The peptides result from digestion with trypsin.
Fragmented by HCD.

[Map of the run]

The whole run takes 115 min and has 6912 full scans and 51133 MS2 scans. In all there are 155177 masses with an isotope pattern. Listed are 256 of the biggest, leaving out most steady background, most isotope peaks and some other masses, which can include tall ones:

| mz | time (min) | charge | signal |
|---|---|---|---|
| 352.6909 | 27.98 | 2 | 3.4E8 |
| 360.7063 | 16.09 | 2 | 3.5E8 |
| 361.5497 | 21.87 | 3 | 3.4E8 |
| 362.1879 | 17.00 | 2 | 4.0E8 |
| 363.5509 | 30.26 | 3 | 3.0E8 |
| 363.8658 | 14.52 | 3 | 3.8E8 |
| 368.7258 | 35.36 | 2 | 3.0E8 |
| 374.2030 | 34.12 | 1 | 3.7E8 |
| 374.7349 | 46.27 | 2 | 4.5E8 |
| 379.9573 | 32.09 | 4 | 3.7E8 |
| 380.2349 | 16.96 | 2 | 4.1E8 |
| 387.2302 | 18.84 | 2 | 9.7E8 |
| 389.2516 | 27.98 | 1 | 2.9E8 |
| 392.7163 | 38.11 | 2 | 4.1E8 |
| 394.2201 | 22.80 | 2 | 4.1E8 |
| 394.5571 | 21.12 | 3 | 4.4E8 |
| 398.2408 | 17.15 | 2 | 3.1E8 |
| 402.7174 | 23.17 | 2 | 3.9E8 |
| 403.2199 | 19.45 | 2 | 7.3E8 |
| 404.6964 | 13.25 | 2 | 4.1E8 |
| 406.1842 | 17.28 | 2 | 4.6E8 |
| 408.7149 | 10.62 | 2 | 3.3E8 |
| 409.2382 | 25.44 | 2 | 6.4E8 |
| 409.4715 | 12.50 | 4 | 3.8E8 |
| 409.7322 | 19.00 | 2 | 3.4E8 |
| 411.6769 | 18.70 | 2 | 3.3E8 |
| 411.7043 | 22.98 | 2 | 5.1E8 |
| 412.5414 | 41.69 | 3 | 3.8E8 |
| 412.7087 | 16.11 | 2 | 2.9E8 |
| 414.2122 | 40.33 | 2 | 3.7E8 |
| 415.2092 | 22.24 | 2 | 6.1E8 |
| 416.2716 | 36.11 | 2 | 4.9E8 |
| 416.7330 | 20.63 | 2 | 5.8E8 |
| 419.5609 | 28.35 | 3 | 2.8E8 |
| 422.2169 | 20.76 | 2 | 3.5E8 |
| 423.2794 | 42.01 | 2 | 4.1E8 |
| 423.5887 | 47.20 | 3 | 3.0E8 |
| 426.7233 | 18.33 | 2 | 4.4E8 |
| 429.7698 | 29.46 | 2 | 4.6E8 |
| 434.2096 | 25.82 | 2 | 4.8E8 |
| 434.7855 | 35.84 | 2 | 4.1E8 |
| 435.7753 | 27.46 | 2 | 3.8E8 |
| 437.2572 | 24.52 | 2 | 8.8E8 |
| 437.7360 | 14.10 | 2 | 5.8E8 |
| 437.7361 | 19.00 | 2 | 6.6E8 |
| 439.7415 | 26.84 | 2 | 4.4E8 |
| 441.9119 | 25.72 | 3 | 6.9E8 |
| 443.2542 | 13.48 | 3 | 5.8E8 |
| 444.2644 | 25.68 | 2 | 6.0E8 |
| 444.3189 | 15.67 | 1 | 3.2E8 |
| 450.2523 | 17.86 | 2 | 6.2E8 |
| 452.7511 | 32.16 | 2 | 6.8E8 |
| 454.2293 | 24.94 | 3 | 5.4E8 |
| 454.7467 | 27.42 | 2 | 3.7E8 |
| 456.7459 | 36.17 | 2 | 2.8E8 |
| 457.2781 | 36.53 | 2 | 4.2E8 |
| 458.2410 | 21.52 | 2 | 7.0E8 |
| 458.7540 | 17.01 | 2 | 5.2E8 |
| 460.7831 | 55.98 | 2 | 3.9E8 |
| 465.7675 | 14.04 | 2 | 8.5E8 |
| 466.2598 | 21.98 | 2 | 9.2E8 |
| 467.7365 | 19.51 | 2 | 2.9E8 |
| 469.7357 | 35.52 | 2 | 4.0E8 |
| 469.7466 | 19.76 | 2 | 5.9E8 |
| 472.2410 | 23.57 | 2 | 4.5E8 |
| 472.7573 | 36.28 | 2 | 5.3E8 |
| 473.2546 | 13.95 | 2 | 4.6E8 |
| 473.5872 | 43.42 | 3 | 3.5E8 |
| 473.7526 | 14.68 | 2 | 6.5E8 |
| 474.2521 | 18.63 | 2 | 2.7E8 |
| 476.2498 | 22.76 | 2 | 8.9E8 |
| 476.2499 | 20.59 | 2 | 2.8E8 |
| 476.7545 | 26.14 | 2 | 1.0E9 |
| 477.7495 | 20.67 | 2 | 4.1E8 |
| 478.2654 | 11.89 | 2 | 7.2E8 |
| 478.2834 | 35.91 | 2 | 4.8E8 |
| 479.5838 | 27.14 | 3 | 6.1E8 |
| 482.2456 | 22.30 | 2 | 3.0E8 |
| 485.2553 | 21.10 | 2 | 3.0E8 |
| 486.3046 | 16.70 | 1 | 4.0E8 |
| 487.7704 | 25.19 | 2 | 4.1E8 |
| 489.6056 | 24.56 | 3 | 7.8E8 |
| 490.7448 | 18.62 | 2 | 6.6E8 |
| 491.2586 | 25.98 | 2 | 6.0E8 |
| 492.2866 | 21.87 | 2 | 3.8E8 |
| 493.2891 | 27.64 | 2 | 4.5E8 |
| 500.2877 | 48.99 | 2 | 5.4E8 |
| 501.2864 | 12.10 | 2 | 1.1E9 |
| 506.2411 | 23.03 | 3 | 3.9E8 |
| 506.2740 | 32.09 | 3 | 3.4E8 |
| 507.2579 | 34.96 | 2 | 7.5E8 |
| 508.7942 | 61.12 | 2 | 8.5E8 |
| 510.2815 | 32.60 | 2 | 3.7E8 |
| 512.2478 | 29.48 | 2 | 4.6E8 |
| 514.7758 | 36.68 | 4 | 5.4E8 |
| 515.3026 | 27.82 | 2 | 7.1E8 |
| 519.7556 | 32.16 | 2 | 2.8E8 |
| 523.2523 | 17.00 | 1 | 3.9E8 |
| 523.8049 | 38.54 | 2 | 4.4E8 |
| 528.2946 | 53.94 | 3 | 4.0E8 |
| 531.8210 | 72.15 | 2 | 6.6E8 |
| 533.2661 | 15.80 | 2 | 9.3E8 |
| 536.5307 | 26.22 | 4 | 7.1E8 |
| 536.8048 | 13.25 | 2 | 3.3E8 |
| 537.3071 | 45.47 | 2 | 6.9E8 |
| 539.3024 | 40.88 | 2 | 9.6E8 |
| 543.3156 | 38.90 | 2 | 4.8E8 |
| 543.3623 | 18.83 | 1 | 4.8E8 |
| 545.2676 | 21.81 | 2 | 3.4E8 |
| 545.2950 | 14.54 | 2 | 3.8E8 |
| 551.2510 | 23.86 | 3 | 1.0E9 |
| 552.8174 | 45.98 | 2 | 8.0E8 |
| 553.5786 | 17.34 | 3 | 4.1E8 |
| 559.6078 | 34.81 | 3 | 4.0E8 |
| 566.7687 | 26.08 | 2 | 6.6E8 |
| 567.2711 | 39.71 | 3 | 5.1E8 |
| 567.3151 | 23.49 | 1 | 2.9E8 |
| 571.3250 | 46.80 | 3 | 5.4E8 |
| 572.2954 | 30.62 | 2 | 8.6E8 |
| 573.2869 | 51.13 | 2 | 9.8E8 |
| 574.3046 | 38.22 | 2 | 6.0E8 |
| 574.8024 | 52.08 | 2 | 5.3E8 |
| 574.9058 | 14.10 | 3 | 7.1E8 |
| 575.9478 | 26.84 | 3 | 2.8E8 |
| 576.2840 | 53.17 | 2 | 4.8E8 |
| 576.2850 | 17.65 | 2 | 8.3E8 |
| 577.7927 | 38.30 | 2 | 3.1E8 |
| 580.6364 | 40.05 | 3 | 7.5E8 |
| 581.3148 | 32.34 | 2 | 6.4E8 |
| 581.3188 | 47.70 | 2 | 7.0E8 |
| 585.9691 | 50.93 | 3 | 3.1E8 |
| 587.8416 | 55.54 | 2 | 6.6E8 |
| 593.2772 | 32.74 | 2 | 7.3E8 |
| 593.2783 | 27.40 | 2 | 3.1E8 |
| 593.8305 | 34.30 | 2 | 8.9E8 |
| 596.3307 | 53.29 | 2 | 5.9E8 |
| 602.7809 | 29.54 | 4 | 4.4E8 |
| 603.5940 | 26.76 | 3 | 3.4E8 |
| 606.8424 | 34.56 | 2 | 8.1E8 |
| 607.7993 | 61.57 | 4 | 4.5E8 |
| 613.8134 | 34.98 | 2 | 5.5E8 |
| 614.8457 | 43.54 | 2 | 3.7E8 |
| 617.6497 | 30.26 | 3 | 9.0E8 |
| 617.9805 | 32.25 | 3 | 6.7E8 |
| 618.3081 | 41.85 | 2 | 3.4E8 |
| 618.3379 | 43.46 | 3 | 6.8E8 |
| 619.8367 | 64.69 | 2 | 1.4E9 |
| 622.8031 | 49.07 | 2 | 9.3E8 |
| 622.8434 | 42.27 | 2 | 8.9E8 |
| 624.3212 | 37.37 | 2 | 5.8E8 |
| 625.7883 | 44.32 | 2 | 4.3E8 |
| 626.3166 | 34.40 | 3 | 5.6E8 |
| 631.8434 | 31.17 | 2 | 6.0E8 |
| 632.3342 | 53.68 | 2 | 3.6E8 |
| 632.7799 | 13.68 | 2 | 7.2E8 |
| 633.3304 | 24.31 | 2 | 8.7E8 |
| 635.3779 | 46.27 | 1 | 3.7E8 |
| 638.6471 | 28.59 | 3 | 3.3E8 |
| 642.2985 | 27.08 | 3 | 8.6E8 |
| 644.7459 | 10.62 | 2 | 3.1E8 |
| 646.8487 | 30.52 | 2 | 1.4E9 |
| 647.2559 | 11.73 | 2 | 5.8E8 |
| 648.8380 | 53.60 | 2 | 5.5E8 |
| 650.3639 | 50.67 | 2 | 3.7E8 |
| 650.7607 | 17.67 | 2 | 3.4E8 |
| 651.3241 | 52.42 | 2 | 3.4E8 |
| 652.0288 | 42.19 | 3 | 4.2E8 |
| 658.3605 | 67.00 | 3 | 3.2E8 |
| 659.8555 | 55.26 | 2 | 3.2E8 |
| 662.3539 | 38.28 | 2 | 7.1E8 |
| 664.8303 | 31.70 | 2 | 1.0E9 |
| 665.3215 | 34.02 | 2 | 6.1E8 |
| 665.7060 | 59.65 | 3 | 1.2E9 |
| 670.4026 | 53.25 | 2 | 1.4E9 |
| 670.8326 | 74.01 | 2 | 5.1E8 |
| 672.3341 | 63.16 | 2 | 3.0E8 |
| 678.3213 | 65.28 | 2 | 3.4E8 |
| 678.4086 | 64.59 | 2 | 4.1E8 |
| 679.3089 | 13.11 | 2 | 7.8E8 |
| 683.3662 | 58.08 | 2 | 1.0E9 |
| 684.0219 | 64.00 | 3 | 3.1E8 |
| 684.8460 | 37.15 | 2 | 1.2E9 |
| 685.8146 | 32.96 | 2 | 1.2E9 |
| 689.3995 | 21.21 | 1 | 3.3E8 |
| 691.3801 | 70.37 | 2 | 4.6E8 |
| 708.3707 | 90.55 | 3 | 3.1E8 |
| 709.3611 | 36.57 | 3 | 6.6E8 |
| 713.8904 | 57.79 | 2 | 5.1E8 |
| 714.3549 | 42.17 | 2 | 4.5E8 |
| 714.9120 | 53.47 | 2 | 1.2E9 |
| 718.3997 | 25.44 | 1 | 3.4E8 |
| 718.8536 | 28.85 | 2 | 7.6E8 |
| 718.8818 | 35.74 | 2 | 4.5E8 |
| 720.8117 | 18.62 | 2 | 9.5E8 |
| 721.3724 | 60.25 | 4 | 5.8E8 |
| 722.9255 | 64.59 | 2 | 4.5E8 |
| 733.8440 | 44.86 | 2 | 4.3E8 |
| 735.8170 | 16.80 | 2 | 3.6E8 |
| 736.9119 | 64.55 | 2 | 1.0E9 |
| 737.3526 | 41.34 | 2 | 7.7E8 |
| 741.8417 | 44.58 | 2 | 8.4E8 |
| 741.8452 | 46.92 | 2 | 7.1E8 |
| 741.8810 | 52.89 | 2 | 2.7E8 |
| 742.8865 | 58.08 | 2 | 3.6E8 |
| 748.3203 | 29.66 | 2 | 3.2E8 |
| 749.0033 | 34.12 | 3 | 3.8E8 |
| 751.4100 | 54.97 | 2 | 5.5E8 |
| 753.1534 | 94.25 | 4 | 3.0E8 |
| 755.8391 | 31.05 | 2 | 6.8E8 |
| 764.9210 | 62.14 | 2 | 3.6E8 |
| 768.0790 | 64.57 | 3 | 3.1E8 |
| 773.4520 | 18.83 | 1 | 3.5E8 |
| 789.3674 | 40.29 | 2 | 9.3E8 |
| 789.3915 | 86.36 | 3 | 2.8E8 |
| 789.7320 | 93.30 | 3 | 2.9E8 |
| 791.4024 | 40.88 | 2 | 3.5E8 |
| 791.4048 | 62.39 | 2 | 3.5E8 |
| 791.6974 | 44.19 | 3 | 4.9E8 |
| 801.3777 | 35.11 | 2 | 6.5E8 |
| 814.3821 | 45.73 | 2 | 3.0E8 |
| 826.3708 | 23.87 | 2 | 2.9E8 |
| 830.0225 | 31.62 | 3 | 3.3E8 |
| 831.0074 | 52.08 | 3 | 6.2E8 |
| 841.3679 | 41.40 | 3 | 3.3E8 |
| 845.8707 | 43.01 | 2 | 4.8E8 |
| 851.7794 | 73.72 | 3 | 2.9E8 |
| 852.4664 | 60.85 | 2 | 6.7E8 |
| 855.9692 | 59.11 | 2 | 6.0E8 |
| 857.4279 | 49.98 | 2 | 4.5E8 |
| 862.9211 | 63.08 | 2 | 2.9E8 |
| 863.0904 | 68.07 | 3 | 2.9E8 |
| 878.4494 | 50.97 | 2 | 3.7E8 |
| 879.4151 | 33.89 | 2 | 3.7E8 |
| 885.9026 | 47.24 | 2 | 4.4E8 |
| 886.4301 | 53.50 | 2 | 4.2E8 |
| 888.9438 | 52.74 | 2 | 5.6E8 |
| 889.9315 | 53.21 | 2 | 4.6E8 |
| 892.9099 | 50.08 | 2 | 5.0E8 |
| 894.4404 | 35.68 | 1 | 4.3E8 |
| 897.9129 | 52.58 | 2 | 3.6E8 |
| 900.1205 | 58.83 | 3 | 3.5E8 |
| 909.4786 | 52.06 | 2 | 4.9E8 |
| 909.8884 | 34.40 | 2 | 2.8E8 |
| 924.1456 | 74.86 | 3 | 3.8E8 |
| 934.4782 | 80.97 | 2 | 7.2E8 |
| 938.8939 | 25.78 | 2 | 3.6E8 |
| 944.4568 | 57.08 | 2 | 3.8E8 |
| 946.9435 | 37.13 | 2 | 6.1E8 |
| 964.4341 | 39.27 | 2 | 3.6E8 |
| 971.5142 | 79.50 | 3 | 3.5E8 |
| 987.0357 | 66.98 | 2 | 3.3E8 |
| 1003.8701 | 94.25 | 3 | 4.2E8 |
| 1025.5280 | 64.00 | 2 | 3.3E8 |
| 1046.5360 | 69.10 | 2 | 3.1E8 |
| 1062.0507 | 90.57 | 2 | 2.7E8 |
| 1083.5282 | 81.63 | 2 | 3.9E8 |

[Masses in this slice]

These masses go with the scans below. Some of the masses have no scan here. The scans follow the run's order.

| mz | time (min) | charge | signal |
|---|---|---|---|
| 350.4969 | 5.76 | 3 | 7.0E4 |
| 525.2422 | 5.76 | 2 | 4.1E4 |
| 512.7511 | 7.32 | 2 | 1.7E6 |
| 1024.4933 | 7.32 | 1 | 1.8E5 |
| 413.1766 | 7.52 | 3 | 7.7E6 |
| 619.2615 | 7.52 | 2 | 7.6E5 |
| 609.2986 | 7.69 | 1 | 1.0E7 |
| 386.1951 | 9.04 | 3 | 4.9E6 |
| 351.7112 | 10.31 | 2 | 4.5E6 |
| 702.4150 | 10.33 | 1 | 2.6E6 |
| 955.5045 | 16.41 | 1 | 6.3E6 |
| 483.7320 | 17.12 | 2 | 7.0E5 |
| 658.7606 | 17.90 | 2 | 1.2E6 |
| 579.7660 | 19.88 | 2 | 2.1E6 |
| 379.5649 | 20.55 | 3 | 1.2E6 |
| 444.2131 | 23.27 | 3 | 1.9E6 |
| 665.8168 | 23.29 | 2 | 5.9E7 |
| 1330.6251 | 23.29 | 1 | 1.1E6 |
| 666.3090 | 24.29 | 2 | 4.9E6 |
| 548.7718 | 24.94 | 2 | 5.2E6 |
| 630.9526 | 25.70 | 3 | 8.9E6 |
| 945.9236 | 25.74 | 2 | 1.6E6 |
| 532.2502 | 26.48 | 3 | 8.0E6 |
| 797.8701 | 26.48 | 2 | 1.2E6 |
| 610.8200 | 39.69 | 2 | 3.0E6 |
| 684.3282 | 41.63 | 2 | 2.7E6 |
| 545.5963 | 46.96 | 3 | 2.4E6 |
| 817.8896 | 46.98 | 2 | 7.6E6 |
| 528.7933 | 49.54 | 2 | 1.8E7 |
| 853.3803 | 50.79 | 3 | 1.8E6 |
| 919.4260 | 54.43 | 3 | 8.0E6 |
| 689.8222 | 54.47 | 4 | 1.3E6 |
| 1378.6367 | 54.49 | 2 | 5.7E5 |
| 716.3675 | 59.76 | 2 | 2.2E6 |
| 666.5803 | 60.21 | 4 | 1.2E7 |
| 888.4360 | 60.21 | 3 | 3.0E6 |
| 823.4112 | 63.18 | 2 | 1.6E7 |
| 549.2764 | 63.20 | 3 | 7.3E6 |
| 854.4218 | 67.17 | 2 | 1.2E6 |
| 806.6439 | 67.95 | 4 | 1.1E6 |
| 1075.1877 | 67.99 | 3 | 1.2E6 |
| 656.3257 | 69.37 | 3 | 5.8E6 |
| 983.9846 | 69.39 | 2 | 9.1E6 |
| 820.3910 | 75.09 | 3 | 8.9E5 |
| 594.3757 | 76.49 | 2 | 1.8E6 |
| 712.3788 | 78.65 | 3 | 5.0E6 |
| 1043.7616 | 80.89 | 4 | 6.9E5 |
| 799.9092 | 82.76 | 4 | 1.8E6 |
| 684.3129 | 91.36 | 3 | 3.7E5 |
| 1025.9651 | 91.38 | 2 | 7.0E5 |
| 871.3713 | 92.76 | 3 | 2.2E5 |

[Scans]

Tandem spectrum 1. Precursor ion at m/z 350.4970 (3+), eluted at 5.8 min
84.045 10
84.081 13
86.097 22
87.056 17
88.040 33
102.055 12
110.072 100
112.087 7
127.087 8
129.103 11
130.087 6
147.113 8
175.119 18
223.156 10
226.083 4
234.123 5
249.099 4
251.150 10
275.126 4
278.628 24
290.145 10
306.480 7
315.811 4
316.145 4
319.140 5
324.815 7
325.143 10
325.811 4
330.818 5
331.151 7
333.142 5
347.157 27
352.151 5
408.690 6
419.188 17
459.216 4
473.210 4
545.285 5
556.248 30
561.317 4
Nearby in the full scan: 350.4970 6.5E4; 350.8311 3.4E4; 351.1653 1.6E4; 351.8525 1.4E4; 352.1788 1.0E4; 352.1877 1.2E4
Fragment assignments: 175.12 y1 | 290.15 y2 | 419.19 y3 | 556.25 y4 | 278.63 y4²⁺ | 347.16 y5²⁺ | 459.22 y7-H2O²⁺ | 226.08 b2-H2O | 87.06 a1 | 223.16 int(LH-CO) | 251.15 int(LH) | 275.13 int(HH) | 84.05 imm(E-H2O) | 86.10 imm(L/I) | 88.04 imm(D) | 102.06 imm(E) | 110.07 imm(H) | 112.09 imm(R-NH3)
Peptide: NELHHEDR
Conf.: 0.99

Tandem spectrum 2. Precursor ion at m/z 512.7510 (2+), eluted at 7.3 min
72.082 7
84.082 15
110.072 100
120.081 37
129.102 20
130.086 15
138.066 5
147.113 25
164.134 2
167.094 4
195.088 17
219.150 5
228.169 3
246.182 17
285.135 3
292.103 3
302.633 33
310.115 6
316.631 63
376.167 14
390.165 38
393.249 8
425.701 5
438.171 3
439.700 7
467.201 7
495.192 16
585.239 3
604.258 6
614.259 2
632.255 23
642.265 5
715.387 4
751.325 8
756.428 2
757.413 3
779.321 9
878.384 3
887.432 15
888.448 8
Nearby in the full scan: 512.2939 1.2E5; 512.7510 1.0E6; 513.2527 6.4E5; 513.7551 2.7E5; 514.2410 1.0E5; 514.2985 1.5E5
Fragment assignments: 147.11 y1 | 246.18 y2 | 393.25 y3 | 715.39 y6 | 887.43 y8 | 195.09 b2 | 310.12 b3 | 438.17 b4 | 495.19 b5 | 632.26 b6 | 316.63 b6²⁺ | 779.32 b7 | 390.17 b7²⁺ | 878.38 b8 | 439.70 b8²⁺ | 129.10 y1-H2O | 130.09 y1-NH3 | 228.17 y2-H2O | 292.10 b3-H2O | 167.09 a2 | 467.20 a5 | 604.26 a6 | 751.33 a7 | 285.14 int(HF) | 72.08 imm(V) | 84.08 imm(K-NH3) | 110.07 imm(H) | 120.08 imm(F)
Peptide: HGDQGHFVK
Conf.: 0.99

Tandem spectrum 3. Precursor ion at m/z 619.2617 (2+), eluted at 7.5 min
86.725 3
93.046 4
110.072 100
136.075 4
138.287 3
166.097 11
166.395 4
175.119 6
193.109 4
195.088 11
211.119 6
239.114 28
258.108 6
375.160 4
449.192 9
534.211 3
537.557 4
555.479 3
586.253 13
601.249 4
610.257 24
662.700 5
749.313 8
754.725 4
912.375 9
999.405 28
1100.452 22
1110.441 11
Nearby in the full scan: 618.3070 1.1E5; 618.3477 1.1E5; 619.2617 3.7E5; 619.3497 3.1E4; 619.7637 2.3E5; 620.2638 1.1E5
Fragment assignments: 175.12 y1 | 449.19 y4 | 586.25 y5 | 749.31 y6 | 375.16 y6²⁺ | 912.38 y7 | 999.41 y8 | 1100.45 y9 | 239.11 b2 | 211.12 a2 | 610.26 precursor-H2O²⁺ | 195.09 int(HG) | 110.07 imm(H) | 136.08 imm(Y)
Peptide: HTSYYHGGC(cam)R
Conf.: 0.99

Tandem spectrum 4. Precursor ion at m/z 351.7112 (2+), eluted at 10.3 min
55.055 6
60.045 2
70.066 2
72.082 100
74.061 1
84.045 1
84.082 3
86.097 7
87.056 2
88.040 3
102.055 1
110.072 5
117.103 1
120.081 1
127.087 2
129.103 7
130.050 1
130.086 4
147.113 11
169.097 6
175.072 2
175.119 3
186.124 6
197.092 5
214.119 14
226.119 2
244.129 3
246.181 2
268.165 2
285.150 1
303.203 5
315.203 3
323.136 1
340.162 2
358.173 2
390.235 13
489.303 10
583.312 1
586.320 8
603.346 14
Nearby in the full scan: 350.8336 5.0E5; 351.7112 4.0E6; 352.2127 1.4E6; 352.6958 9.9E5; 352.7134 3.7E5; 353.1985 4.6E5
Fragment assignments: 147.11 y1 | 246.18 y2 | 303.20 y3 | 390.24 y4 | 489.30 y5 | 603.35 y6 | 214.12 b2 | 129.10 y1-H2O | 130.09 y1-NH3 | 586.32 y6-NH3 | 197.09 b2-NH3 | 186.12 a2 | 226.12 int(VSG-H2O) | 244.13 int(VSG) | 358.17 int(NVSG) | 60.05 imm(S) | 72.08 imm(V) | 84.08 imm(K-NH3) | 87.06 imm(N)
Peptide: VNVSGVK
Conf.: 0.99

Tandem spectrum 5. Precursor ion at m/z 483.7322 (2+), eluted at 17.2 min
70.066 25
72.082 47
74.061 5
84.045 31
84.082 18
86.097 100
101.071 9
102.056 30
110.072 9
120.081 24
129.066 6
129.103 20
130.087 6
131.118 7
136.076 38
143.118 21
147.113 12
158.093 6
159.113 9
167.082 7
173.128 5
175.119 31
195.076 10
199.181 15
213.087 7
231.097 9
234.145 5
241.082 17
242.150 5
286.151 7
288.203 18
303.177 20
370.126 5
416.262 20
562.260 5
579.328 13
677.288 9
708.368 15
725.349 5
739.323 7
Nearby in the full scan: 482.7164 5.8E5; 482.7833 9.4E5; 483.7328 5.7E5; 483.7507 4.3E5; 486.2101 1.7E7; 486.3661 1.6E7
Fragment assignments: 175.12 y1 | 303.18 y2 | 416.26 y3 | 579.33 y4 | 708.37 y5 | 158.09 y1-NH3 | 286.15 y2-NH3 | 241.08 b2-H2O | 370.13 b3-H2O | 102.06 a1 | 231.10 a2 | 242.15 int(LQ) | 84.05 imm(E-H2O) | 86.10 imm(L/I) | 101.07 imm(Q) | 136.08 imm(Y)
Peptide: EEEYLQR
Conf.: 0.99

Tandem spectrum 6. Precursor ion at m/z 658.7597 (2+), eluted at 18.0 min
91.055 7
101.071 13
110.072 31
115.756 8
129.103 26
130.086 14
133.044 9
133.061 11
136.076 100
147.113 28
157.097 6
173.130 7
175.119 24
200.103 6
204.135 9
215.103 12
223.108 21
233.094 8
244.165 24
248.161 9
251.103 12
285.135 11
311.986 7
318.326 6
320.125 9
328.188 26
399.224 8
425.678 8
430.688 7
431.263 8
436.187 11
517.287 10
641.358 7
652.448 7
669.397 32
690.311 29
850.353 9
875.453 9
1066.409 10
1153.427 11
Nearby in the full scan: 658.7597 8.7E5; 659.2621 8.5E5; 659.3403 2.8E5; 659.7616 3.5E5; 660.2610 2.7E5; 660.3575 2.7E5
Fragment assignments: no ion series assigned
Peptide: no peptide assigned

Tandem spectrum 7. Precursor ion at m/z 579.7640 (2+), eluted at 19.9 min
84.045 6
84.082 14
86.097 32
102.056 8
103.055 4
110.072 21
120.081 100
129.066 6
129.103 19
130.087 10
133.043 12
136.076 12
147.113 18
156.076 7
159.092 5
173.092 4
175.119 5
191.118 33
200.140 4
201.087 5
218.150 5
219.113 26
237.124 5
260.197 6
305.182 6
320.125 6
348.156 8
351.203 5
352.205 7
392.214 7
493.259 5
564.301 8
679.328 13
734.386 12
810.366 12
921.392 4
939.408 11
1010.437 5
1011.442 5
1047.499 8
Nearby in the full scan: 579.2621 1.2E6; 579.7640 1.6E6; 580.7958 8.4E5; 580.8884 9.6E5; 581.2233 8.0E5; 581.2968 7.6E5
Fragment assignments: 147.11 y1 | 218.15 y2 | 305.18 y3 | 392.21 y4 | 493.26 y5 | 564.30 y6 | 679.33 y7 | 810.37 y8 | 939.41 y9 | 219.11 b2 | 348.16 b3 | 129.10 y1-H2O | 130.09 y1-NH3 | 200.14 y2-H2O | 921.39 y9-H2O | 191.12 a2 | 173.09 int(AT) | 201.09 int(AE) | 84.05 imm(E-H2O) | 84.08 imm(K-NH3) | 102.06 imm(E) | 120.08 imm(F)
Peptide: FAEMDATSSAK picked at isotope +1
Conf.: 0.90

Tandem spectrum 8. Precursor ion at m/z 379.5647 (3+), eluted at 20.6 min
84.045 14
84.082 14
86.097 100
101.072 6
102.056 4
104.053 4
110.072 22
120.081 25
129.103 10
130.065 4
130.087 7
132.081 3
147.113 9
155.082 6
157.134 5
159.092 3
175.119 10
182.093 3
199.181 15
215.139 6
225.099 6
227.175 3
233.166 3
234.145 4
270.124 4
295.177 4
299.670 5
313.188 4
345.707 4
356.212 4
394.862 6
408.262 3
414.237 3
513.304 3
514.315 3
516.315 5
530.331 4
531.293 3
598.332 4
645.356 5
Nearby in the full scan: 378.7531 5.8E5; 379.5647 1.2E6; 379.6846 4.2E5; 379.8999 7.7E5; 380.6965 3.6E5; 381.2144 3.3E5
Fragment assignments: 147.11 y1 | 234.15 y2 | 598.33 y5 | 299.67 y5²⁺ | 356.21 y6²⁺ | 313.19 b3 | 129.10 y1-H2O | 130.09 y1-NH3 | 182.09 b2-H2O | 295.18 b3-H2O | 408.26 b4-H2O | 101.07 a1 | 199.18 int(LI-CO) | 227.18 int(LI) | 84.05 imm(Q-NH3) | 84.08 imm(K-NH3) | 86.10 imm(L/I) | 110.07 imm(H)
Peptide: QALILHQVSK
Conf.: 0.99

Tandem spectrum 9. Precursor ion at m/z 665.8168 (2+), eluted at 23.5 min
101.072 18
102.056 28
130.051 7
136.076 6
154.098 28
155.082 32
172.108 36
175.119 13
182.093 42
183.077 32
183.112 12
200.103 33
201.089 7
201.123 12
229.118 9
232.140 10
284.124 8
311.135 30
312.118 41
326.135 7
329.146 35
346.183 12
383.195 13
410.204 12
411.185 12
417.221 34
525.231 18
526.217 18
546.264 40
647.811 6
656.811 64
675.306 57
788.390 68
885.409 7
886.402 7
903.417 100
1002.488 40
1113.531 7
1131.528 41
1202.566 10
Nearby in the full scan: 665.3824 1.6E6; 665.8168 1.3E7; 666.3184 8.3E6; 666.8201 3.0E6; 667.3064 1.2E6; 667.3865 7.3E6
Fragment assignments: 175.12 y1 | 232.14 y2 | 346.18 y3 | 417.22 y4 | 546.26 y5 | 675.31 y6 | 788.39 y7 | 903.42 y8 | 1002.49 y9 | 1131.53 y10 | 1202.57 y11 | 200.10 b2 | 329.15 b3 | 885.41 y8-H2O | 182.09 b2-H2O | 183.08 b2-NH3 | 311.14 b3-H2O | 312.12 b3-NH3 | 410.20 b4-H2O | 411.19 b4-NH3 | 525.23 b5-H2O | 526.22 b5-NH3 | 101.07 a1 | 172.11 a2 | 656.81 precursor-H2O²⁺ | 201.09 int(AE) | 201.12 int(EV-CO) | 229.12 int(EV) | 102.06 imm(E)
Peptide: QAEVDLEEANGR
Conf.: 0.99

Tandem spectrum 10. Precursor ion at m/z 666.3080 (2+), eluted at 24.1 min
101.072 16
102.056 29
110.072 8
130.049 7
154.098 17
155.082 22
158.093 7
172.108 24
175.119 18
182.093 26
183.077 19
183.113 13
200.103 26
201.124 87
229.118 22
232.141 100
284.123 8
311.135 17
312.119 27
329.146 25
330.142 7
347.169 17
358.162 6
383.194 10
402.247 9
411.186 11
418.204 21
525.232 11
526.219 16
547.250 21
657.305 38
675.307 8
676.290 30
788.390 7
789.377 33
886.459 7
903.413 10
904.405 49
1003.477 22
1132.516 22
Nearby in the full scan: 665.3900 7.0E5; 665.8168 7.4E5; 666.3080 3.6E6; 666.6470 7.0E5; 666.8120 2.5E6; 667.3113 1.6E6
Relative to scan 9, this peptide measures about 0.98 Da heavier. Shared peaks include scan 9's b2, b3, y1 and y2. Moved by the same mass: scan 9's y3 to 347.17, y4 to 418.20, y5 to 547.25, y6 to 676.29, y7 to 789.38.
Fragment assignments: 175.12 y1 | 232.14 y2 | 347.17 y3 | 418.20 y4 | 547.25 y5 | 676.29 y6 | 789.38 y7 | 904.41 y8 | 1003.48 y9 | 1132.52 y10 | 200.10 b2 | 329.15 b3 | 158.09 y1-NH3 | 330.14 y3-NH3 | 182.09 b2-H2O | 183.08 b2-NH3 | 311.14 b3-H2O | 312.12 b3-NH3 | 411.19 b4-NH3 | 525.23 b5-H2O | 526.22 b5-NH3 | 101.07 a1 | 172.11 a2 | 657.31 precursor-H2O²⁺ | 201.12 int(EV-CO) | 229.12 int(EV) | 358.16 int(DLE) | 102.06 imm(E)
Peptide: QAEVDLEEAN(deam)GR
Conf.: 0.99

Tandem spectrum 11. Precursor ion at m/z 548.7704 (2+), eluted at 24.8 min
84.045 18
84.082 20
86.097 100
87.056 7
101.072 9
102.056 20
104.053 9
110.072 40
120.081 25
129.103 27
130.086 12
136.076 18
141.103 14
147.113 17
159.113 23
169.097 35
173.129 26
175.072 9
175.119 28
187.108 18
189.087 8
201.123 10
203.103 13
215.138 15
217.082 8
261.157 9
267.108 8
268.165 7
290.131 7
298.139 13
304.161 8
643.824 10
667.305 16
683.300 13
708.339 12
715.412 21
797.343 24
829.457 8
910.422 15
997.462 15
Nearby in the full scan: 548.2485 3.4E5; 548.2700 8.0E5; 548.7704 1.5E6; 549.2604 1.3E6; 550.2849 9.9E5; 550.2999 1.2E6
Fragment assignments: 175.12 y1 | 304.16 y2 | 683.30 y5 | 797.34 y6 | 910.42 y7 | 997.46 y8 | 187.11 b2 | 169.10 b2-H2O | 159.11 a2 | 173.13 int(SL-CO) | 201.12 int(SL) | 84.05 imm(E-H2O) | 86.10 imm(L/I) | 87.06 imm(N) | 102.06 imm(E) | 136.08 imm(Y)
Peptide: VSLNSYEER
Conf.: 0.99

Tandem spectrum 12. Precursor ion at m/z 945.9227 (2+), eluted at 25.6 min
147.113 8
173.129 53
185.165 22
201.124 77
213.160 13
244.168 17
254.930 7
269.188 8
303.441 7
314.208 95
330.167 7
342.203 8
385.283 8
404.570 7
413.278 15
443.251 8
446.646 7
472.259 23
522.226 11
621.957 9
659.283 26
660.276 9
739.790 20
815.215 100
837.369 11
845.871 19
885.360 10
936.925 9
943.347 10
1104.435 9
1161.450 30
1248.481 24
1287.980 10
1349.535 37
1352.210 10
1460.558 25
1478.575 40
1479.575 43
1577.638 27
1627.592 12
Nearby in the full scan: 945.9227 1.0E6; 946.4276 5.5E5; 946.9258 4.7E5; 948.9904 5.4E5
Fragment assignments: 147.11 y1 | 522.23 y4 | 659.28 y5 | 1104.44 y9 | 1161.45 y10 | 1248.48 y11 | 1349.54 y12 | 1478.58 y13 | 739.79 y13²⁺ | 1577.64 y14 | 845.87 y15²⁺ | 201.12 b2 | 314.21 b3 | 413.28 b4 | 1460.56 y13-H2O | 173.13 a2 | 385.28 a4 | 936.93 precursor-H2O²⁺ | 185.17 int(LV-CO) | 213.16 int(LV) | 330.17 int(VET) | 342.20 int(LVE) | 443.25 int(LVET) | 1479.58 y13+i
Peptide: SILVETSGSNEDHDMEK
Conf.: 0.99

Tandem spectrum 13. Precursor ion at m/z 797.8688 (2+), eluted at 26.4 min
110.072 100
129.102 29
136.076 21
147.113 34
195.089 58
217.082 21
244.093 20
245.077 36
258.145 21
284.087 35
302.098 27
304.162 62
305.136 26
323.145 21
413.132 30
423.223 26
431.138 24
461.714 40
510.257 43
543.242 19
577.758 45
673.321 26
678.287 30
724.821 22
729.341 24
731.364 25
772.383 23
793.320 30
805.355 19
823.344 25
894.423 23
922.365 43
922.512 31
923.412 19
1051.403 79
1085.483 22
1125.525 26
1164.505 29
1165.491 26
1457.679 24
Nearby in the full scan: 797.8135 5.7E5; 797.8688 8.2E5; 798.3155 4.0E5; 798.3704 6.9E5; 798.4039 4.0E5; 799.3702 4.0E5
Fragment assignments: 147.11 y1 | 423.22 y3 | 510.26 y4 | 673.32 y5 | 772.38 y6 | 1125.53 y9 | 1457.68 y12 | 729.34 y12²⁺ | 195.09 b2 | 323.15 b3 | 823.34 b7 | 461.71 b8²⁺ | 1085.48 b9 | 543.24 b9²⁺ | 724.82 b12²⁺ | 129.10 y1-H2O | 258.15 y2-H2O | 305.14 b3-H2O | 577.76 b10-H2O²⁺ | 217.08 int(ES) | 110.07 imm(H) | 136.08 imm(Y)
Peptide: HGQFESHVYSFEK
Conf.: 0.99
Further peaks fit a co-eluting peptide: EGDELEEDQMDER [z=2] - 302.10 b3 | 304.16 y2 | 678.29 y5 | 793.32 y6 | 922.37 y7 | 1051.40 y8

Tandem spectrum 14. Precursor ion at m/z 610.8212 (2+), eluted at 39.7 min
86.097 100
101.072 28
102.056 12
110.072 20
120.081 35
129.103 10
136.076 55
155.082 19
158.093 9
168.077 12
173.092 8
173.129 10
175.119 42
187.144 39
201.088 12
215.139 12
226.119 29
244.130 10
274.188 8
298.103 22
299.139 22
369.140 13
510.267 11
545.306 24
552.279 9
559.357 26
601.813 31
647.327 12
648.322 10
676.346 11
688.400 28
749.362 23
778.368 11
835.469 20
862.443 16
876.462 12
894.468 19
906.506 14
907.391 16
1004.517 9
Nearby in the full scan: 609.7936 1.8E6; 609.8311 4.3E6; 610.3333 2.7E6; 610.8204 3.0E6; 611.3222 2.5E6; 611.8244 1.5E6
Fragment assignments: 175.12 y1 | 559.36 y5 | 688.40 y6 | 835.47 y7 | 906.51 y8 | 168.08 b2-H2O | 298.10 b3-NH3 | 369.14 b4-NH3 | 101.07 a1 | 158.09 a2 | 601.81 precursor-H2O²⁺ | 173.09 int(EA-CO) | 187.14 int(TL-CO) | 201.09 int(EA) | 215.14 int(TL) | 86.10 imm(L/I) | 102.06 imm(E) | 120.08 imm(F)
Peptide: QGEAFEGTLIR
Conf.: 0.99

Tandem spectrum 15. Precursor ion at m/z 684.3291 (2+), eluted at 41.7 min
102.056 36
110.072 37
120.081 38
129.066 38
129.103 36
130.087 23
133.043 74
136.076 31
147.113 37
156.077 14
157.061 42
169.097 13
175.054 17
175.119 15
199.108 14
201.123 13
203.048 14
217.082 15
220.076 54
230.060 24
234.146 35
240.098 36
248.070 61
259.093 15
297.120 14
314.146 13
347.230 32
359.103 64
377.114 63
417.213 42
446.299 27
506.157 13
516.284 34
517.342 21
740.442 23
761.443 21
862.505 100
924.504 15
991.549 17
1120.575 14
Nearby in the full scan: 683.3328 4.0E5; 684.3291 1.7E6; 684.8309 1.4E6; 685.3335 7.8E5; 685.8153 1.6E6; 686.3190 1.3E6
Fragment assignments: 147.11 y1 | 234.15 y2 | 347.23 y3 | 446.30 y4 | 862.51 y8 | 991.55 y9 | 248.07 b2 | 377.11 b3 | 506.16 b4 | 129.10 y1-H2O | 130.09 y1-NH3 | 230.06 b2-H2O | 359.10 b3-H2O | 133.04 a1 | 220.08 a2 | 199.11 int(PT) | 201.12 int(LS) | 217.08 int(SE) | 259.09 int(EE) | 417.21 int(PTFA) | 516.28 int(PTFAV) | 102.06 imm(E) | 120.08 imm(F)
Peptide: C(cam)SEEPTFAVLSK
Conf.: 0.99

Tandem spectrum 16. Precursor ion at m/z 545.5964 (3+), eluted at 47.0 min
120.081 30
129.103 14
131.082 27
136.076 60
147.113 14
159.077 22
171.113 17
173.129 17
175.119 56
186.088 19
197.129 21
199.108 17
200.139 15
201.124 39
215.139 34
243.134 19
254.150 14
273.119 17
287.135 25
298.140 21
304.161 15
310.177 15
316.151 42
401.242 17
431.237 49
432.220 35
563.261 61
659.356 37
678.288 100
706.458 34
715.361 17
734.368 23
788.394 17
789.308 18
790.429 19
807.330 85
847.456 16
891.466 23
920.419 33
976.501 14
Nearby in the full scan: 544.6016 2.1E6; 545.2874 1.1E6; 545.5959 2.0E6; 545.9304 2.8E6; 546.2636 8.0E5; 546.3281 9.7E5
Fragment assignments: 175.12 y1 | 304.16 y2 | 432.22 y3 | 563.26 y4 | 678.29 y5 | 807.33 y6 | 920.42 y7 | 201.12 b2 | 316.15 b3 | 715.36 b7 | 287.14 y2-NH3 | 298.14 b3-H2O | 173.13 a2 | 131.08 int(TG-CO) | 159.08 int(TG) | 186.09 int(GQ) | 197.13 int(IT-H2O) | 215.14 int(IT) | 243.13 int(LE)
Peptide: LSDITGQLEDMQER
Conf.: 0.99

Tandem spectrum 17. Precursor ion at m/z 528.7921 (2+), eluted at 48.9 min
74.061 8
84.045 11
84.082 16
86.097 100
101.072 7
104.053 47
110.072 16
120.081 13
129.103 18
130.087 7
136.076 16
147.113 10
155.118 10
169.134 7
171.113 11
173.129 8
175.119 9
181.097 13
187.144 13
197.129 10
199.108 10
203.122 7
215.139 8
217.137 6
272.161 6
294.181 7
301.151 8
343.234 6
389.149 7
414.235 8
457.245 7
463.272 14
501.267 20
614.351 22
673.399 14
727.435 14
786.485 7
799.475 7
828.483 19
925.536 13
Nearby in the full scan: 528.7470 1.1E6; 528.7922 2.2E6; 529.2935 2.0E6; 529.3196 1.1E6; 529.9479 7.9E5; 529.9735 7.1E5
Fragment assignments: 147.11 y1 | 501.27 y4 | 614.35 y5 | 727.44 y6 | 129.10 y1-H2O | 130.09 y1-NH3 | 84.05 imm(E-H2O) | 84.08 imm(K-NH3) | 86.10 imm(L/I) | 101.07 imm(Q)
Peptide: ASGNLIPQEK
Conf.: 0.80

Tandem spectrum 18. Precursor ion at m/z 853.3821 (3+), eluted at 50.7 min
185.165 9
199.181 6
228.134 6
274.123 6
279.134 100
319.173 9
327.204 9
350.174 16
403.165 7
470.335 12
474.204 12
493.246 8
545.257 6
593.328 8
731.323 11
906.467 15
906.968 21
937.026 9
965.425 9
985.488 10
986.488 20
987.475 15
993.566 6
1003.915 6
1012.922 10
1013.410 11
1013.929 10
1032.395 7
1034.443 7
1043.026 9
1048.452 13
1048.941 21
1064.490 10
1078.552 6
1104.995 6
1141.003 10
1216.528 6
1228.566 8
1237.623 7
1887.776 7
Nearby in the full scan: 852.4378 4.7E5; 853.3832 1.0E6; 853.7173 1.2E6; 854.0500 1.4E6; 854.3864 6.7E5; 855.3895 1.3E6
Fragment assignments: 279.13 y2 | 350.17 y3 | 545.26 b5 | 731.32 b7 | 965.43 b9 | 1064.49 b10 | 1887.78 b17 | 1012.92 b18²⁺ | 1048.45 b19²⁺ | 1105.00 b20²⁺ | 474.20 b9-H2O²⁺ | 1003.92 b18-H2O²⁺
Peptide: KTDAEGEFSVYGEEDETHAIAPY
Conf.: 0.90

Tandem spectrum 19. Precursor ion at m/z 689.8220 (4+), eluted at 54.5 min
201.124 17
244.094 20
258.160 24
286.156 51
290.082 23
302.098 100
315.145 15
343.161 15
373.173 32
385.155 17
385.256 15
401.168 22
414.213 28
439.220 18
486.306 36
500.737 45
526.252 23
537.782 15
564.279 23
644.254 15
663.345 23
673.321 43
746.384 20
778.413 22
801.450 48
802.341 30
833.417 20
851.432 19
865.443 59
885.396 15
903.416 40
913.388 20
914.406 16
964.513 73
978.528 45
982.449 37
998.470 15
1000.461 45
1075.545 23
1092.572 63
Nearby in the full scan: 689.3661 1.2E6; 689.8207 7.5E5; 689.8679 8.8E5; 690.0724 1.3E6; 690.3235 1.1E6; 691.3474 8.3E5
Fragment assignments: 439.22 y3 | 526.25 y4 | 673.32 y5 | 903.42 y7 | 1000.46 y8 | 500.74 y8²⁺ | 302.10 b3 | 401.17 b4 | 644.25 b6 | 885.40 y7-H2O | 982.45 y8-H2O | 998.47 y17-H2O²⁺ | 373.17 a4 | 343.16 int(DVQ) | 564.28 int(PLSHE) | 663.35 int(PLSHEV)
Peptide: ADDVQDVPLSHEVTSYPTEFSYEK
Conf.: 0.90

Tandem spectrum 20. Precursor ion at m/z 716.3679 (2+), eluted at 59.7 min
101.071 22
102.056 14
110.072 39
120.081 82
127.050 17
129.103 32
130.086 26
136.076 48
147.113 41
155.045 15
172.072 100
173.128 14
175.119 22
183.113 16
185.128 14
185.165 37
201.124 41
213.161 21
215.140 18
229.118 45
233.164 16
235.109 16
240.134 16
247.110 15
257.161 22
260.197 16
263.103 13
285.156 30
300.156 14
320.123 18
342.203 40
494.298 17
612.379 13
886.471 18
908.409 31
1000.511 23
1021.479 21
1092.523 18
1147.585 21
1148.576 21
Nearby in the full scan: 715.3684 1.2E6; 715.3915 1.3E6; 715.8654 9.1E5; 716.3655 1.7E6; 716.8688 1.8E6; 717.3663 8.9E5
Fragment assignments: 147.11 y1 | 260.20 y2 | 494.30 y4 | 886.47 y7 | 1000.51 y8 | 1147.59 y9 | 172.07 b2 | 285.16 b3 | 129.10 y1-H2O | 130.09 y1-NH3 | 155.05 b2-NH3 | 257.16 a3 | 235.11 int(AY) | 101.07 imm(Q) | 120.08 imm(F) | 136.08 imm(Y)
Peptide: GNIFNTYQAYLK
Conf.: 0.99

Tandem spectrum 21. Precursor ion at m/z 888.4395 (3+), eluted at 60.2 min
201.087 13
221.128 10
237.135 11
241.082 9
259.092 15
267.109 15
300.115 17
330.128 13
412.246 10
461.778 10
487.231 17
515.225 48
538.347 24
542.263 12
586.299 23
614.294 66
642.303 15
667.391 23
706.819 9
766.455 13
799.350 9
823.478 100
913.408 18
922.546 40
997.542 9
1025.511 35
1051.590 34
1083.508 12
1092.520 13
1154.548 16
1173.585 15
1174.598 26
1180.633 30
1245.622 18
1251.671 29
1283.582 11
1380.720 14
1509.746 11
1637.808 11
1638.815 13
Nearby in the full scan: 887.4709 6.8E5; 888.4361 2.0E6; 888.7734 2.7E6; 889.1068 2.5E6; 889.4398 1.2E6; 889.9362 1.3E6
Fragment assignments: 538.35 y4 | 667.39 y5 | 766.46 y6 | 823.48 y7 | 412.25 y7²⁺ | 922.55 y8 | 461.78 y8²⁺ | 1051.59 y9 | 1180.63 y10 | 1251.67 y11 | 1380.72 y12 | 1509.75 y13 | 1637.81 y15 | 1025.51 y19²⁺ | 515.23 b4 | 614.29 b5 | 913.41 b8 | 1083.51 b10 | 542.26 b10²⁺ | 1154.55 b11 | 1283.58 b12 | 642.30 b12²⁺ | 706.82 b13²⁺ | 221.13 a2 | 487.23 a4 | 586.30 a5 | 201.09 int(AE) | 237.14 int(HV) | 241.08 int(EE-H2O) | 259.09 int(EE) | 267.11 int(EH) | 330.13 int(AEE) | 1638.82 y15+i
Peptide: TFEHVPSDIGAEEAEEVGVEHLLR
Conf.: 0.99

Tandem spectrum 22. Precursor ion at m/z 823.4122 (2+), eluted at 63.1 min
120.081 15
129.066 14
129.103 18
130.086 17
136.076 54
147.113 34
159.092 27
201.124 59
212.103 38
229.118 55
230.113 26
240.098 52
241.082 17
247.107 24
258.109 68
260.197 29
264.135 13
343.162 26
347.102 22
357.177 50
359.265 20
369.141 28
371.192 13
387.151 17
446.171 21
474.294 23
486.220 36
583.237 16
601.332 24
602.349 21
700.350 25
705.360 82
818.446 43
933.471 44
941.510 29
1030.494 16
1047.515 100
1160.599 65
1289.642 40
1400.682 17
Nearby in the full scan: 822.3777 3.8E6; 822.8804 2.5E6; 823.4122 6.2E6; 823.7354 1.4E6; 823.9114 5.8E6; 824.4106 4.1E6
Fragment assignments: 147.11 y1 | 260.20 y2 | 359.27 y3 | 474.29 y4 | 602.35 y5 | 705.36 y6 | 818.45 y7 | 933.47 y8 | 1047.52 y9 | 1160.60 y10 | 1289.64 y11 | 229.12 b2 | 357.18 b3 | 486.22 b4 | 129.10 y1-H2O | 130.09 y1-NH3 | 1030.49 y9-NH3 | 1400.68 y12-NH3 | 700.35 y12-H2O²⁺ | 201.12 a2 | 230.11 int(EQ-CO) | 240.10 int(EQ-H2O) | 258.11 int(EQ) | 343.16 int(LND) | 347.10 int(CQD) | 369.14 int(EQE-H2O) | 371.19 int(QEL) | 387.15 int(EQE) | 446.17 int(NDIC)
Peptide: VEQELNDICQDVLK
Conf.: 0.99

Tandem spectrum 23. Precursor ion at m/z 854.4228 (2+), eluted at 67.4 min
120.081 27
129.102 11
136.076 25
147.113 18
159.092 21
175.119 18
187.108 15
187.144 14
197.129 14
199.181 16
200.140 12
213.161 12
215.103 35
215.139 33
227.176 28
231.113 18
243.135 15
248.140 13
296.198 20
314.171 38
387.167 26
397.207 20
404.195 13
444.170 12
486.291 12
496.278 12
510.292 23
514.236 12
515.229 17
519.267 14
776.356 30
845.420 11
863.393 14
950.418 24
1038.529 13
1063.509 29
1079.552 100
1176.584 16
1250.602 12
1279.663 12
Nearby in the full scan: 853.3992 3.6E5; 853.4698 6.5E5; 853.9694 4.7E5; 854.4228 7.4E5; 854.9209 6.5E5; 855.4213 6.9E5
Fragment assignments: 147.11 y1 | 519.27 y3 | 776.36 y5 | 863.39 y6 | 950.42 y7 | 1063.51 y8 | 1176.58 y9 | 404.20 b3 | 129.10 y1-H2O | 387.17 b3-NH3 | 514.24 b4-H2O | 515.23 b4-NH3 | 248.14 a2 | 845.42 precursor-H2O²⁺ | 444.17 int(PC(cam)W) | 120.08 imm(F) | 159.09 imm(W)
Peptide: QFQQLLSSPC(cam)WWK
Conf.: 0.99

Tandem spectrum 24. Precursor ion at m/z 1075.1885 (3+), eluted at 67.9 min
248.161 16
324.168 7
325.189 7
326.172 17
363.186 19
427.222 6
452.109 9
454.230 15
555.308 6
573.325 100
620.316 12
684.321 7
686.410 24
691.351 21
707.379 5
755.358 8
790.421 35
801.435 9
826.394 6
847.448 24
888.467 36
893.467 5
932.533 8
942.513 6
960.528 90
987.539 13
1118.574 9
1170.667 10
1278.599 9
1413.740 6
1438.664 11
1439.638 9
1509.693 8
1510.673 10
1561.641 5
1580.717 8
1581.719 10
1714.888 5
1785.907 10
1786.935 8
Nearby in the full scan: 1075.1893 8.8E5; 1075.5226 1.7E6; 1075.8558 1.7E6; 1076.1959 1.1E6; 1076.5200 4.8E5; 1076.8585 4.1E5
Fragment assignments: 248.16 y2 | 363.19 y3 | 573.33 y5 | 686.41 y6 | 801.44 y7 | 888.47 y8 | 987.54 y9 | 1118.57 y10 | 1278.60 y11 | 1509.69 y13 | 1580.72 y14 | 324.17 b3 | 620.32 b7 | 691.35 b8 | 790.42 b9 | 847.45 b10 | 960.53 b11 | 1170.67 b13 | 1413.74 b15 | 707.38 b15²⁺ | 1714.89 b18 | 1785.91 b19 | 893.47 b19²⁺ | 555.31 y5-H2O | 942.51 b11-H2O | 932.53 a11 | 325.19 int(PLN) | 326.17 int(DLP) | 427.22 int(PIDT) | 452.11 int(C(cam)C(cam)M) | 454.23 int(PLNE) | 684.32 int(PLNETE) | 1581.72 y14+i
Peptide: HVSPAGAAVGLPLNETEAAC(cam)C(cam)MVSDLPIDTK
Conf.: 0.99

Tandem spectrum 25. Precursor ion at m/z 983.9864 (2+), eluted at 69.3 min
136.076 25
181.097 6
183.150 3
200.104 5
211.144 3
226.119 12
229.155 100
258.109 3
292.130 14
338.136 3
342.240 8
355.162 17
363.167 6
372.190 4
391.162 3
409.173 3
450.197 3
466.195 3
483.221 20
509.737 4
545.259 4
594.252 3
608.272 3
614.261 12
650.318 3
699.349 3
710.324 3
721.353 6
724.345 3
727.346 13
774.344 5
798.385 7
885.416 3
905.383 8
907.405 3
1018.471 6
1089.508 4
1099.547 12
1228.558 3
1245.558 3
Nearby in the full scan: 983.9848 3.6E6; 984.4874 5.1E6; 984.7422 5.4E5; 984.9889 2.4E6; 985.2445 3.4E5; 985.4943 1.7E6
Fragment assignments: 229.16 y2 | 342.24 y3 | 292.13 b2 | 774.34 b6 | 905.38 b7 | 1018.47 b8 | 1089.51 b9 | 211.14 y2-H2O | 1245.56 b11-H2O | 200.10 int(AQ) | 226.12 int(QP) | 258.11 int(QE) | 338.14 int(SSY) | 355.16 int(PQE) | 363.17 int(YAQ) | 409.17 int(ASSY) | 450.20 int(SYAQ) | 483.22 int(QPQE) | 614.26 int(PQEQM) | 727.35 int(PQEQMI) | 136.08 imm(Y)
Peptide: YQPQEQMIASSYAQLPL
Conf.: 0.90

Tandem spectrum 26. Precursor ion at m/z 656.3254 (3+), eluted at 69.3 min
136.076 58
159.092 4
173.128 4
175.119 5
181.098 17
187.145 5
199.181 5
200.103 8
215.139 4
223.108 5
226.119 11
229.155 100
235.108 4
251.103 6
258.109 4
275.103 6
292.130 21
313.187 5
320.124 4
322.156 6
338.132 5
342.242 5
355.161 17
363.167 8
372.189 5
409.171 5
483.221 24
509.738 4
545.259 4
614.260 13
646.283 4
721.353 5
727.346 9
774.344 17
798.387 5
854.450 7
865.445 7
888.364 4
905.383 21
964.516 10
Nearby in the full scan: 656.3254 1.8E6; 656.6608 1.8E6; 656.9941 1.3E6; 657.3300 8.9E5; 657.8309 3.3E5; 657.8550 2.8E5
Same neutral mass as scan 25, at another charge and at about the same time. The peaks in common include scan 25's b2, b6, b7, y2 and y3.
Fragment assignments: 229.16 y2 | 342.24 y3 | 292.13 b2 | 646.28 b5 | 774.34 b6 | 905.38 b7 | 275.10 b2-NH3 | 888.36 b7-NH3 | 200.10 int(AQ) | 223.11 int(SY-CO) | 226.12 int(QP) | 235.11 int(YA) | 251.10 int(SY) | 258.11 int(QE) | 313.19 int(AQL) | 355.16 int(PQE) | 363.17 int(YAQ) | 409.17 int(ASSY) | 483.22 int(QPQE) | 614.26 int(PQEQM) | 727.35 int(PQEQMI) | 136.08 imm(Y)
Peptide: YQPQEQMIASSYAQLPL
Conf.: 0.90

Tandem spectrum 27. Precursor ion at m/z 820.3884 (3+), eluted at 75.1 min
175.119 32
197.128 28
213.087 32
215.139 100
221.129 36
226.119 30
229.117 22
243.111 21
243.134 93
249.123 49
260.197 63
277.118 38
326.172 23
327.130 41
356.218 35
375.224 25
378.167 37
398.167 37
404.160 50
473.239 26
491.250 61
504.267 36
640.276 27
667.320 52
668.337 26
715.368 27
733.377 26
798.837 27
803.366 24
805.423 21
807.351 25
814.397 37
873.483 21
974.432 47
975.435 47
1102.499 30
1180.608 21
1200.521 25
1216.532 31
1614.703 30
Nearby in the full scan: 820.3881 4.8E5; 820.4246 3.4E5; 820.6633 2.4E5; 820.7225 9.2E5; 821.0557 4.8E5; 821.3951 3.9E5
Fragment assignments: 260.20 y2 | 375.22 y3 | 504.27 y4 | 814.40 y6 | 974.43 y7 | 1216.53 y9 | 807.35 y13²⁺ | 243.13 b2 | 356.22 b3 | 733.38 b6 | 798.84 y13-NH3²⁺ | 715.37 b6-H2O | 215.14 a2 | 213.09 int(PD) | 221.13 int(TF-CO) | 229.12 int(DL) | 243.11 int(NQ) | 249.12 int(TF) | 277.12 int(FE) | 326.17 int(LPD) | 327.13 int(PDN) | 378.17 int(TFE) | 398.17 int(PDNA) | 491.25 int(ELTF) | 975.44 y7+i
Peptide: IELTFELPDNANQC(cam)FYEDLK
Conf.: 0.99

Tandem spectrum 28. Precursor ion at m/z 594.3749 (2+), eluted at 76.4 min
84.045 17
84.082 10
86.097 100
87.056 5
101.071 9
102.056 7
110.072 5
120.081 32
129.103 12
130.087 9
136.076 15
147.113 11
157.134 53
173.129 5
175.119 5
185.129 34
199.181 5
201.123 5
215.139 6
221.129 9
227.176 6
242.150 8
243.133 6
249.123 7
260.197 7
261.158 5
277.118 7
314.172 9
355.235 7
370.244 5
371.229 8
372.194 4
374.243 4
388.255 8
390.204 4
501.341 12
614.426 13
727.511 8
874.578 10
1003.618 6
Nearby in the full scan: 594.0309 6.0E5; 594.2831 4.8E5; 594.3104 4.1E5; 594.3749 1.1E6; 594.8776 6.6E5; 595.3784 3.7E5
Fragment assignments: 147.11 y1 | 260.20 y2 | 388.26 y3 | 501.34 y4 | 614.43 y5 | 727.51 y6 | 874.58 y7 | 1003.62 y8 | 185.13 b2 | 314.17 b3 | 129.10 y1-H2O | 130.09 y1-NH3 | 370.24 y3-H2O | 371.23 y3-NH3 | 157.13 a2 | 199.18 int(LL-CO) | 215.14 int(LE-CO) | 227.18 int(LL) | 242.15 int(IQ) | 243.13 int(LE) | 249.12 int(EF-CO) | 261.16 int(FL) | 277.12 int(EF) | 355.24 int(LIQ) | 372.19 int(LEF-H2O) | 374.24 int(FLL) | 390.20 int(LEF) | 84.05 imm(E-H2O) | 84.08 imm(K-NH3) | 86.10 imm(L/I) | 101.07 imm(Q) | 102.06 imm(E) | 120.08 imm(F)
Peptide: ALEFLLIQLK
Conf.: 0.99

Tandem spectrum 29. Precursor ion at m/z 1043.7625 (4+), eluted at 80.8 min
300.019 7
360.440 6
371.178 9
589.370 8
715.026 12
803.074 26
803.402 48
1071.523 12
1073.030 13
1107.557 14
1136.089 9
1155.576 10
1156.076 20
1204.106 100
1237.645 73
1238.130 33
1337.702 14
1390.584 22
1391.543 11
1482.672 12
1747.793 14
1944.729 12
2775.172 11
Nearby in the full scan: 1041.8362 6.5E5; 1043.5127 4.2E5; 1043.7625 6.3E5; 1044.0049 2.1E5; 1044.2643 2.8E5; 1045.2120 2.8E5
Fragment assignments: 1482.67 y12 | 1747.79 y15 | 1071.52 y19²⁺ | 1155.58 y21²⁺ | 1204.11 y22²⁺ | 803.07 y22³⁺ | 1390.58 b13 | 589.37 int(PPAPLL) | 803.40 y22³⁺+i | 1156.08 y21²⁺+i
Peptide: FNLANDGEGLDEDIFLPPAPLLAGAHC(cam)AGLQSYHDLYR picked at isotope +2
Conf.: 0.55

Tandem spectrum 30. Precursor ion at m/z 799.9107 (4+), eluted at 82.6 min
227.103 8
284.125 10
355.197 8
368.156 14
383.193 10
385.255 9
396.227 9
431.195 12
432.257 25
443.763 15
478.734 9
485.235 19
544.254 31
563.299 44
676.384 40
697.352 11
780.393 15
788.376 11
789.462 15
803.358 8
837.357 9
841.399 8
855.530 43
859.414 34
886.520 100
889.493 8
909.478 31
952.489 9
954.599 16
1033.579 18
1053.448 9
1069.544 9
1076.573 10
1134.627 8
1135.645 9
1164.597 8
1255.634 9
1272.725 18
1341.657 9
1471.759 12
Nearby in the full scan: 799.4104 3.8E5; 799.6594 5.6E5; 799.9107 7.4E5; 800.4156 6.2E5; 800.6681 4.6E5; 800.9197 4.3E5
Fragment assignments: 432.26 y4 | 563.30 y5 | 676.38 y6 | 789.46 y7 | 886.52 y8 | 443.76 y8²⁺ | 1033.58 y9 | 1134.63 y10 | 1471.76 y13 | 544.25 b5 | 788.38 b7 | 859.41 b8 | 478.73 b9²⁺ | 1069.54 b10 | 1341.66 b13 | 841.40 b8-H2O | 227.10 int(PE) | 284.13 int(PEG) | 383.19 int(PEGV) | 396.23 int(PLGQ)
Peptide: ASFHTPFAPLGQSPEGVSSYTFPLIMGSLR picked at isotope +2
Conf.: 0.90

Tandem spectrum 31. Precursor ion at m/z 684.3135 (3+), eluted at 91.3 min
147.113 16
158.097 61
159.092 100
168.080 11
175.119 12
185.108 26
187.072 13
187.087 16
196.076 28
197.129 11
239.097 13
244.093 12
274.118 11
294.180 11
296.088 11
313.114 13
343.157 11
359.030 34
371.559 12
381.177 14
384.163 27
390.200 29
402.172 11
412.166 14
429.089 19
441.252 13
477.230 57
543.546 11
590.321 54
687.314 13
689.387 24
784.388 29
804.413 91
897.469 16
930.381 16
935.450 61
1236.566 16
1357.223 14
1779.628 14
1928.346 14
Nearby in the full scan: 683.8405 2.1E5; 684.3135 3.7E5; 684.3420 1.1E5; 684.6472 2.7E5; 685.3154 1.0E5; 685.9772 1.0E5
Fragment assignments: 147.11 y1 | 390.20 y4 | 477.23 y5 | 590.32 y6 | 689.39 y7 | 804.41 y8 | 935.45 y9 | 1236.57 y11 | 187.07 b2 | 244.09 b3 | 687.31 b7 | 930.38 b9 | 187.09 y4-NH3²⁺ | 412.17 b4-H2O | 274.12 int(WS) | 159.09 imm(W)
Peptide: EGGWSAVQDWMDVLSGGEK
Conf.: 0.99

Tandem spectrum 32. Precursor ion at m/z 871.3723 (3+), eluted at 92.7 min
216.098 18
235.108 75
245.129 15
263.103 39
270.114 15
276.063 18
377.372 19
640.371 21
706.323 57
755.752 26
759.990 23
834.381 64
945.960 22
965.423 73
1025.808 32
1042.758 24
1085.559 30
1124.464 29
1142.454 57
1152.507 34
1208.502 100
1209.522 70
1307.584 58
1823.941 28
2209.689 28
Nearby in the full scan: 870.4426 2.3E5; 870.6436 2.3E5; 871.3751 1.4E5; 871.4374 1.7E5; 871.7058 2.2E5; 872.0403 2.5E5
Fragment assignments: 706.32 y5 | 834.38 y6 | 965.42 y7 | 1307.58 y10 | 263.10 b2 | 1142.45 b9 | 235.11 a2
Peptide: DFFDTEC(cam)NLYVGWMQC(cam)ELER
Conf.: 0.90

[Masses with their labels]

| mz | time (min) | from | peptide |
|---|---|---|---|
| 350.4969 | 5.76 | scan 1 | NELHHEDR |
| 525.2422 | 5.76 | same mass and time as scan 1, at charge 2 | NELHHEDR |
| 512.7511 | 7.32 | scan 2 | HGDQGHFVK |
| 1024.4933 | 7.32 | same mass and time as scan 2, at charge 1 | HGDQGHFVK |
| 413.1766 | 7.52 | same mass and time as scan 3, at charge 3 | HTSYYHGGC(cam)R |
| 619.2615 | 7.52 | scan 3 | HTSYYHGGC(cam)R |
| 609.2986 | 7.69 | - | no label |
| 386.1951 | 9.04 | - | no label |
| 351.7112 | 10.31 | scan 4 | VNVSGVK |
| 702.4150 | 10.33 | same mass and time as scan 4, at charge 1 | VNVSGVK |
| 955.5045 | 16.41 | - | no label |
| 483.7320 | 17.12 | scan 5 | EEEYLQR |
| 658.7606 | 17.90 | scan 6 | no label |
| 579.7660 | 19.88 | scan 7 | FAEMDATSSAK picked at isotope +1 |
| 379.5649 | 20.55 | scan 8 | QALILHQVSK |
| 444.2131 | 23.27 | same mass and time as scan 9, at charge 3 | QAEVDLEEANGR |
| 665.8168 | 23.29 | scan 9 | QAEVDLEEANGR |
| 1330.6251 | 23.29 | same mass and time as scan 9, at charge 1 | QAEVDLEEANGR |
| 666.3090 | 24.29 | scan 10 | QAEVDLEEAN(deam)GR |
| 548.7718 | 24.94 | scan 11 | VSLNSYEER |
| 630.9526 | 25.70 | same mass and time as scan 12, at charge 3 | SILVETSGSNEDHDMEK |
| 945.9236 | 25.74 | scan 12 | SILVETSGSNEDHDMEK |
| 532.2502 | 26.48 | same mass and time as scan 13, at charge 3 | HGQFESHVYSFEK |
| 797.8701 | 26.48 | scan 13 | HGQFESHVYSFEK |
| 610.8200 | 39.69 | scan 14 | QGEAFEGTLIR |
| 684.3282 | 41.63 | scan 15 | C(cam)SEEPTFAVLSK |
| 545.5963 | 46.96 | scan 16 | LSDITGQLEDMQER |
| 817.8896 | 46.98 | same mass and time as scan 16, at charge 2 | LSDITGQLEDMQER |
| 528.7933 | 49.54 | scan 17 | ASGNLIPQEK (uncertain) |
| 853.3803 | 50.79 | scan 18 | KTDAEGEFSVYGEEDETHAIAPY |
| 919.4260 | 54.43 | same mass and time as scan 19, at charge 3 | ADDVQDVPLSHEVTSYPTEFSYEK |
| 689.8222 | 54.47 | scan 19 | ADDVQDVPLSHEVTSYPTEFSYEK |
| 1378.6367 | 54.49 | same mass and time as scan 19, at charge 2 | ADDVQDVPLSHEVTSYPTEFSYEK |
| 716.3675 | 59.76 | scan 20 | GNIFNTYQAYLK |
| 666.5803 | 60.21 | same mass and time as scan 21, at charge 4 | TFEHVPSDIGAEEAEEVGVEHLLR |
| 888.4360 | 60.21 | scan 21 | TFEHVPSDIGAEEAEEVGVEHLLR |
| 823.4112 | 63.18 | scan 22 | VEQELNDICQDVLK |
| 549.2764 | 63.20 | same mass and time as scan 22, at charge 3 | VEQELNDICQDVLK |
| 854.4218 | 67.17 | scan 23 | QFQQLLSSPC(cam)WWK |
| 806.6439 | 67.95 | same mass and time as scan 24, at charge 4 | HVSPAGAAVGLPLNETEAAC(cam)C(cam)MVSDLPIDTK |
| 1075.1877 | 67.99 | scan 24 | HVSPAGAAVGLPLNETEAAC(cam)C(cam)MVSDLPIDTK |
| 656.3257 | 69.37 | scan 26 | YQPQEQMIASSYAQLPL |
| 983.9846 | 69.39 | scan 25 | YQPQEQMIASSYAQLPL |
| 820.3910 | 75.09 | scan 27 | IELTFELPDNANQC(cam)FYEDLK |
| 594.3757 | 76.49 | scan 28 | ALEFLLIQLK |
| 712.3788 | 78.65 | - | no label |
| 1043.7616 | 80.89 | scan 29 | FNLANDGEGLDEDIFLPPAPLLAGAHC(cam)AGLQSYHDLYR picked at isotope +2 (uncertain) |
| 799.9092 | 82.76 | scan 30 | ASFHTPFAPLGQSPEGVSSYTFPLIMGSLR picked at isotope +2 |
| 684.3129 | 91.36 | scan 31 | EGGWSAVQDWMDVLSGGEK |
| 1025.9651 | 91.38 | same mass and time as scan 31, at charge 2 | EGGWSAVQDWMDVLSGGEK |
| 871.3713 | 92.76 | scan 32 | DFFDTEC(cam)NLYVGWMQC(cam)ELER |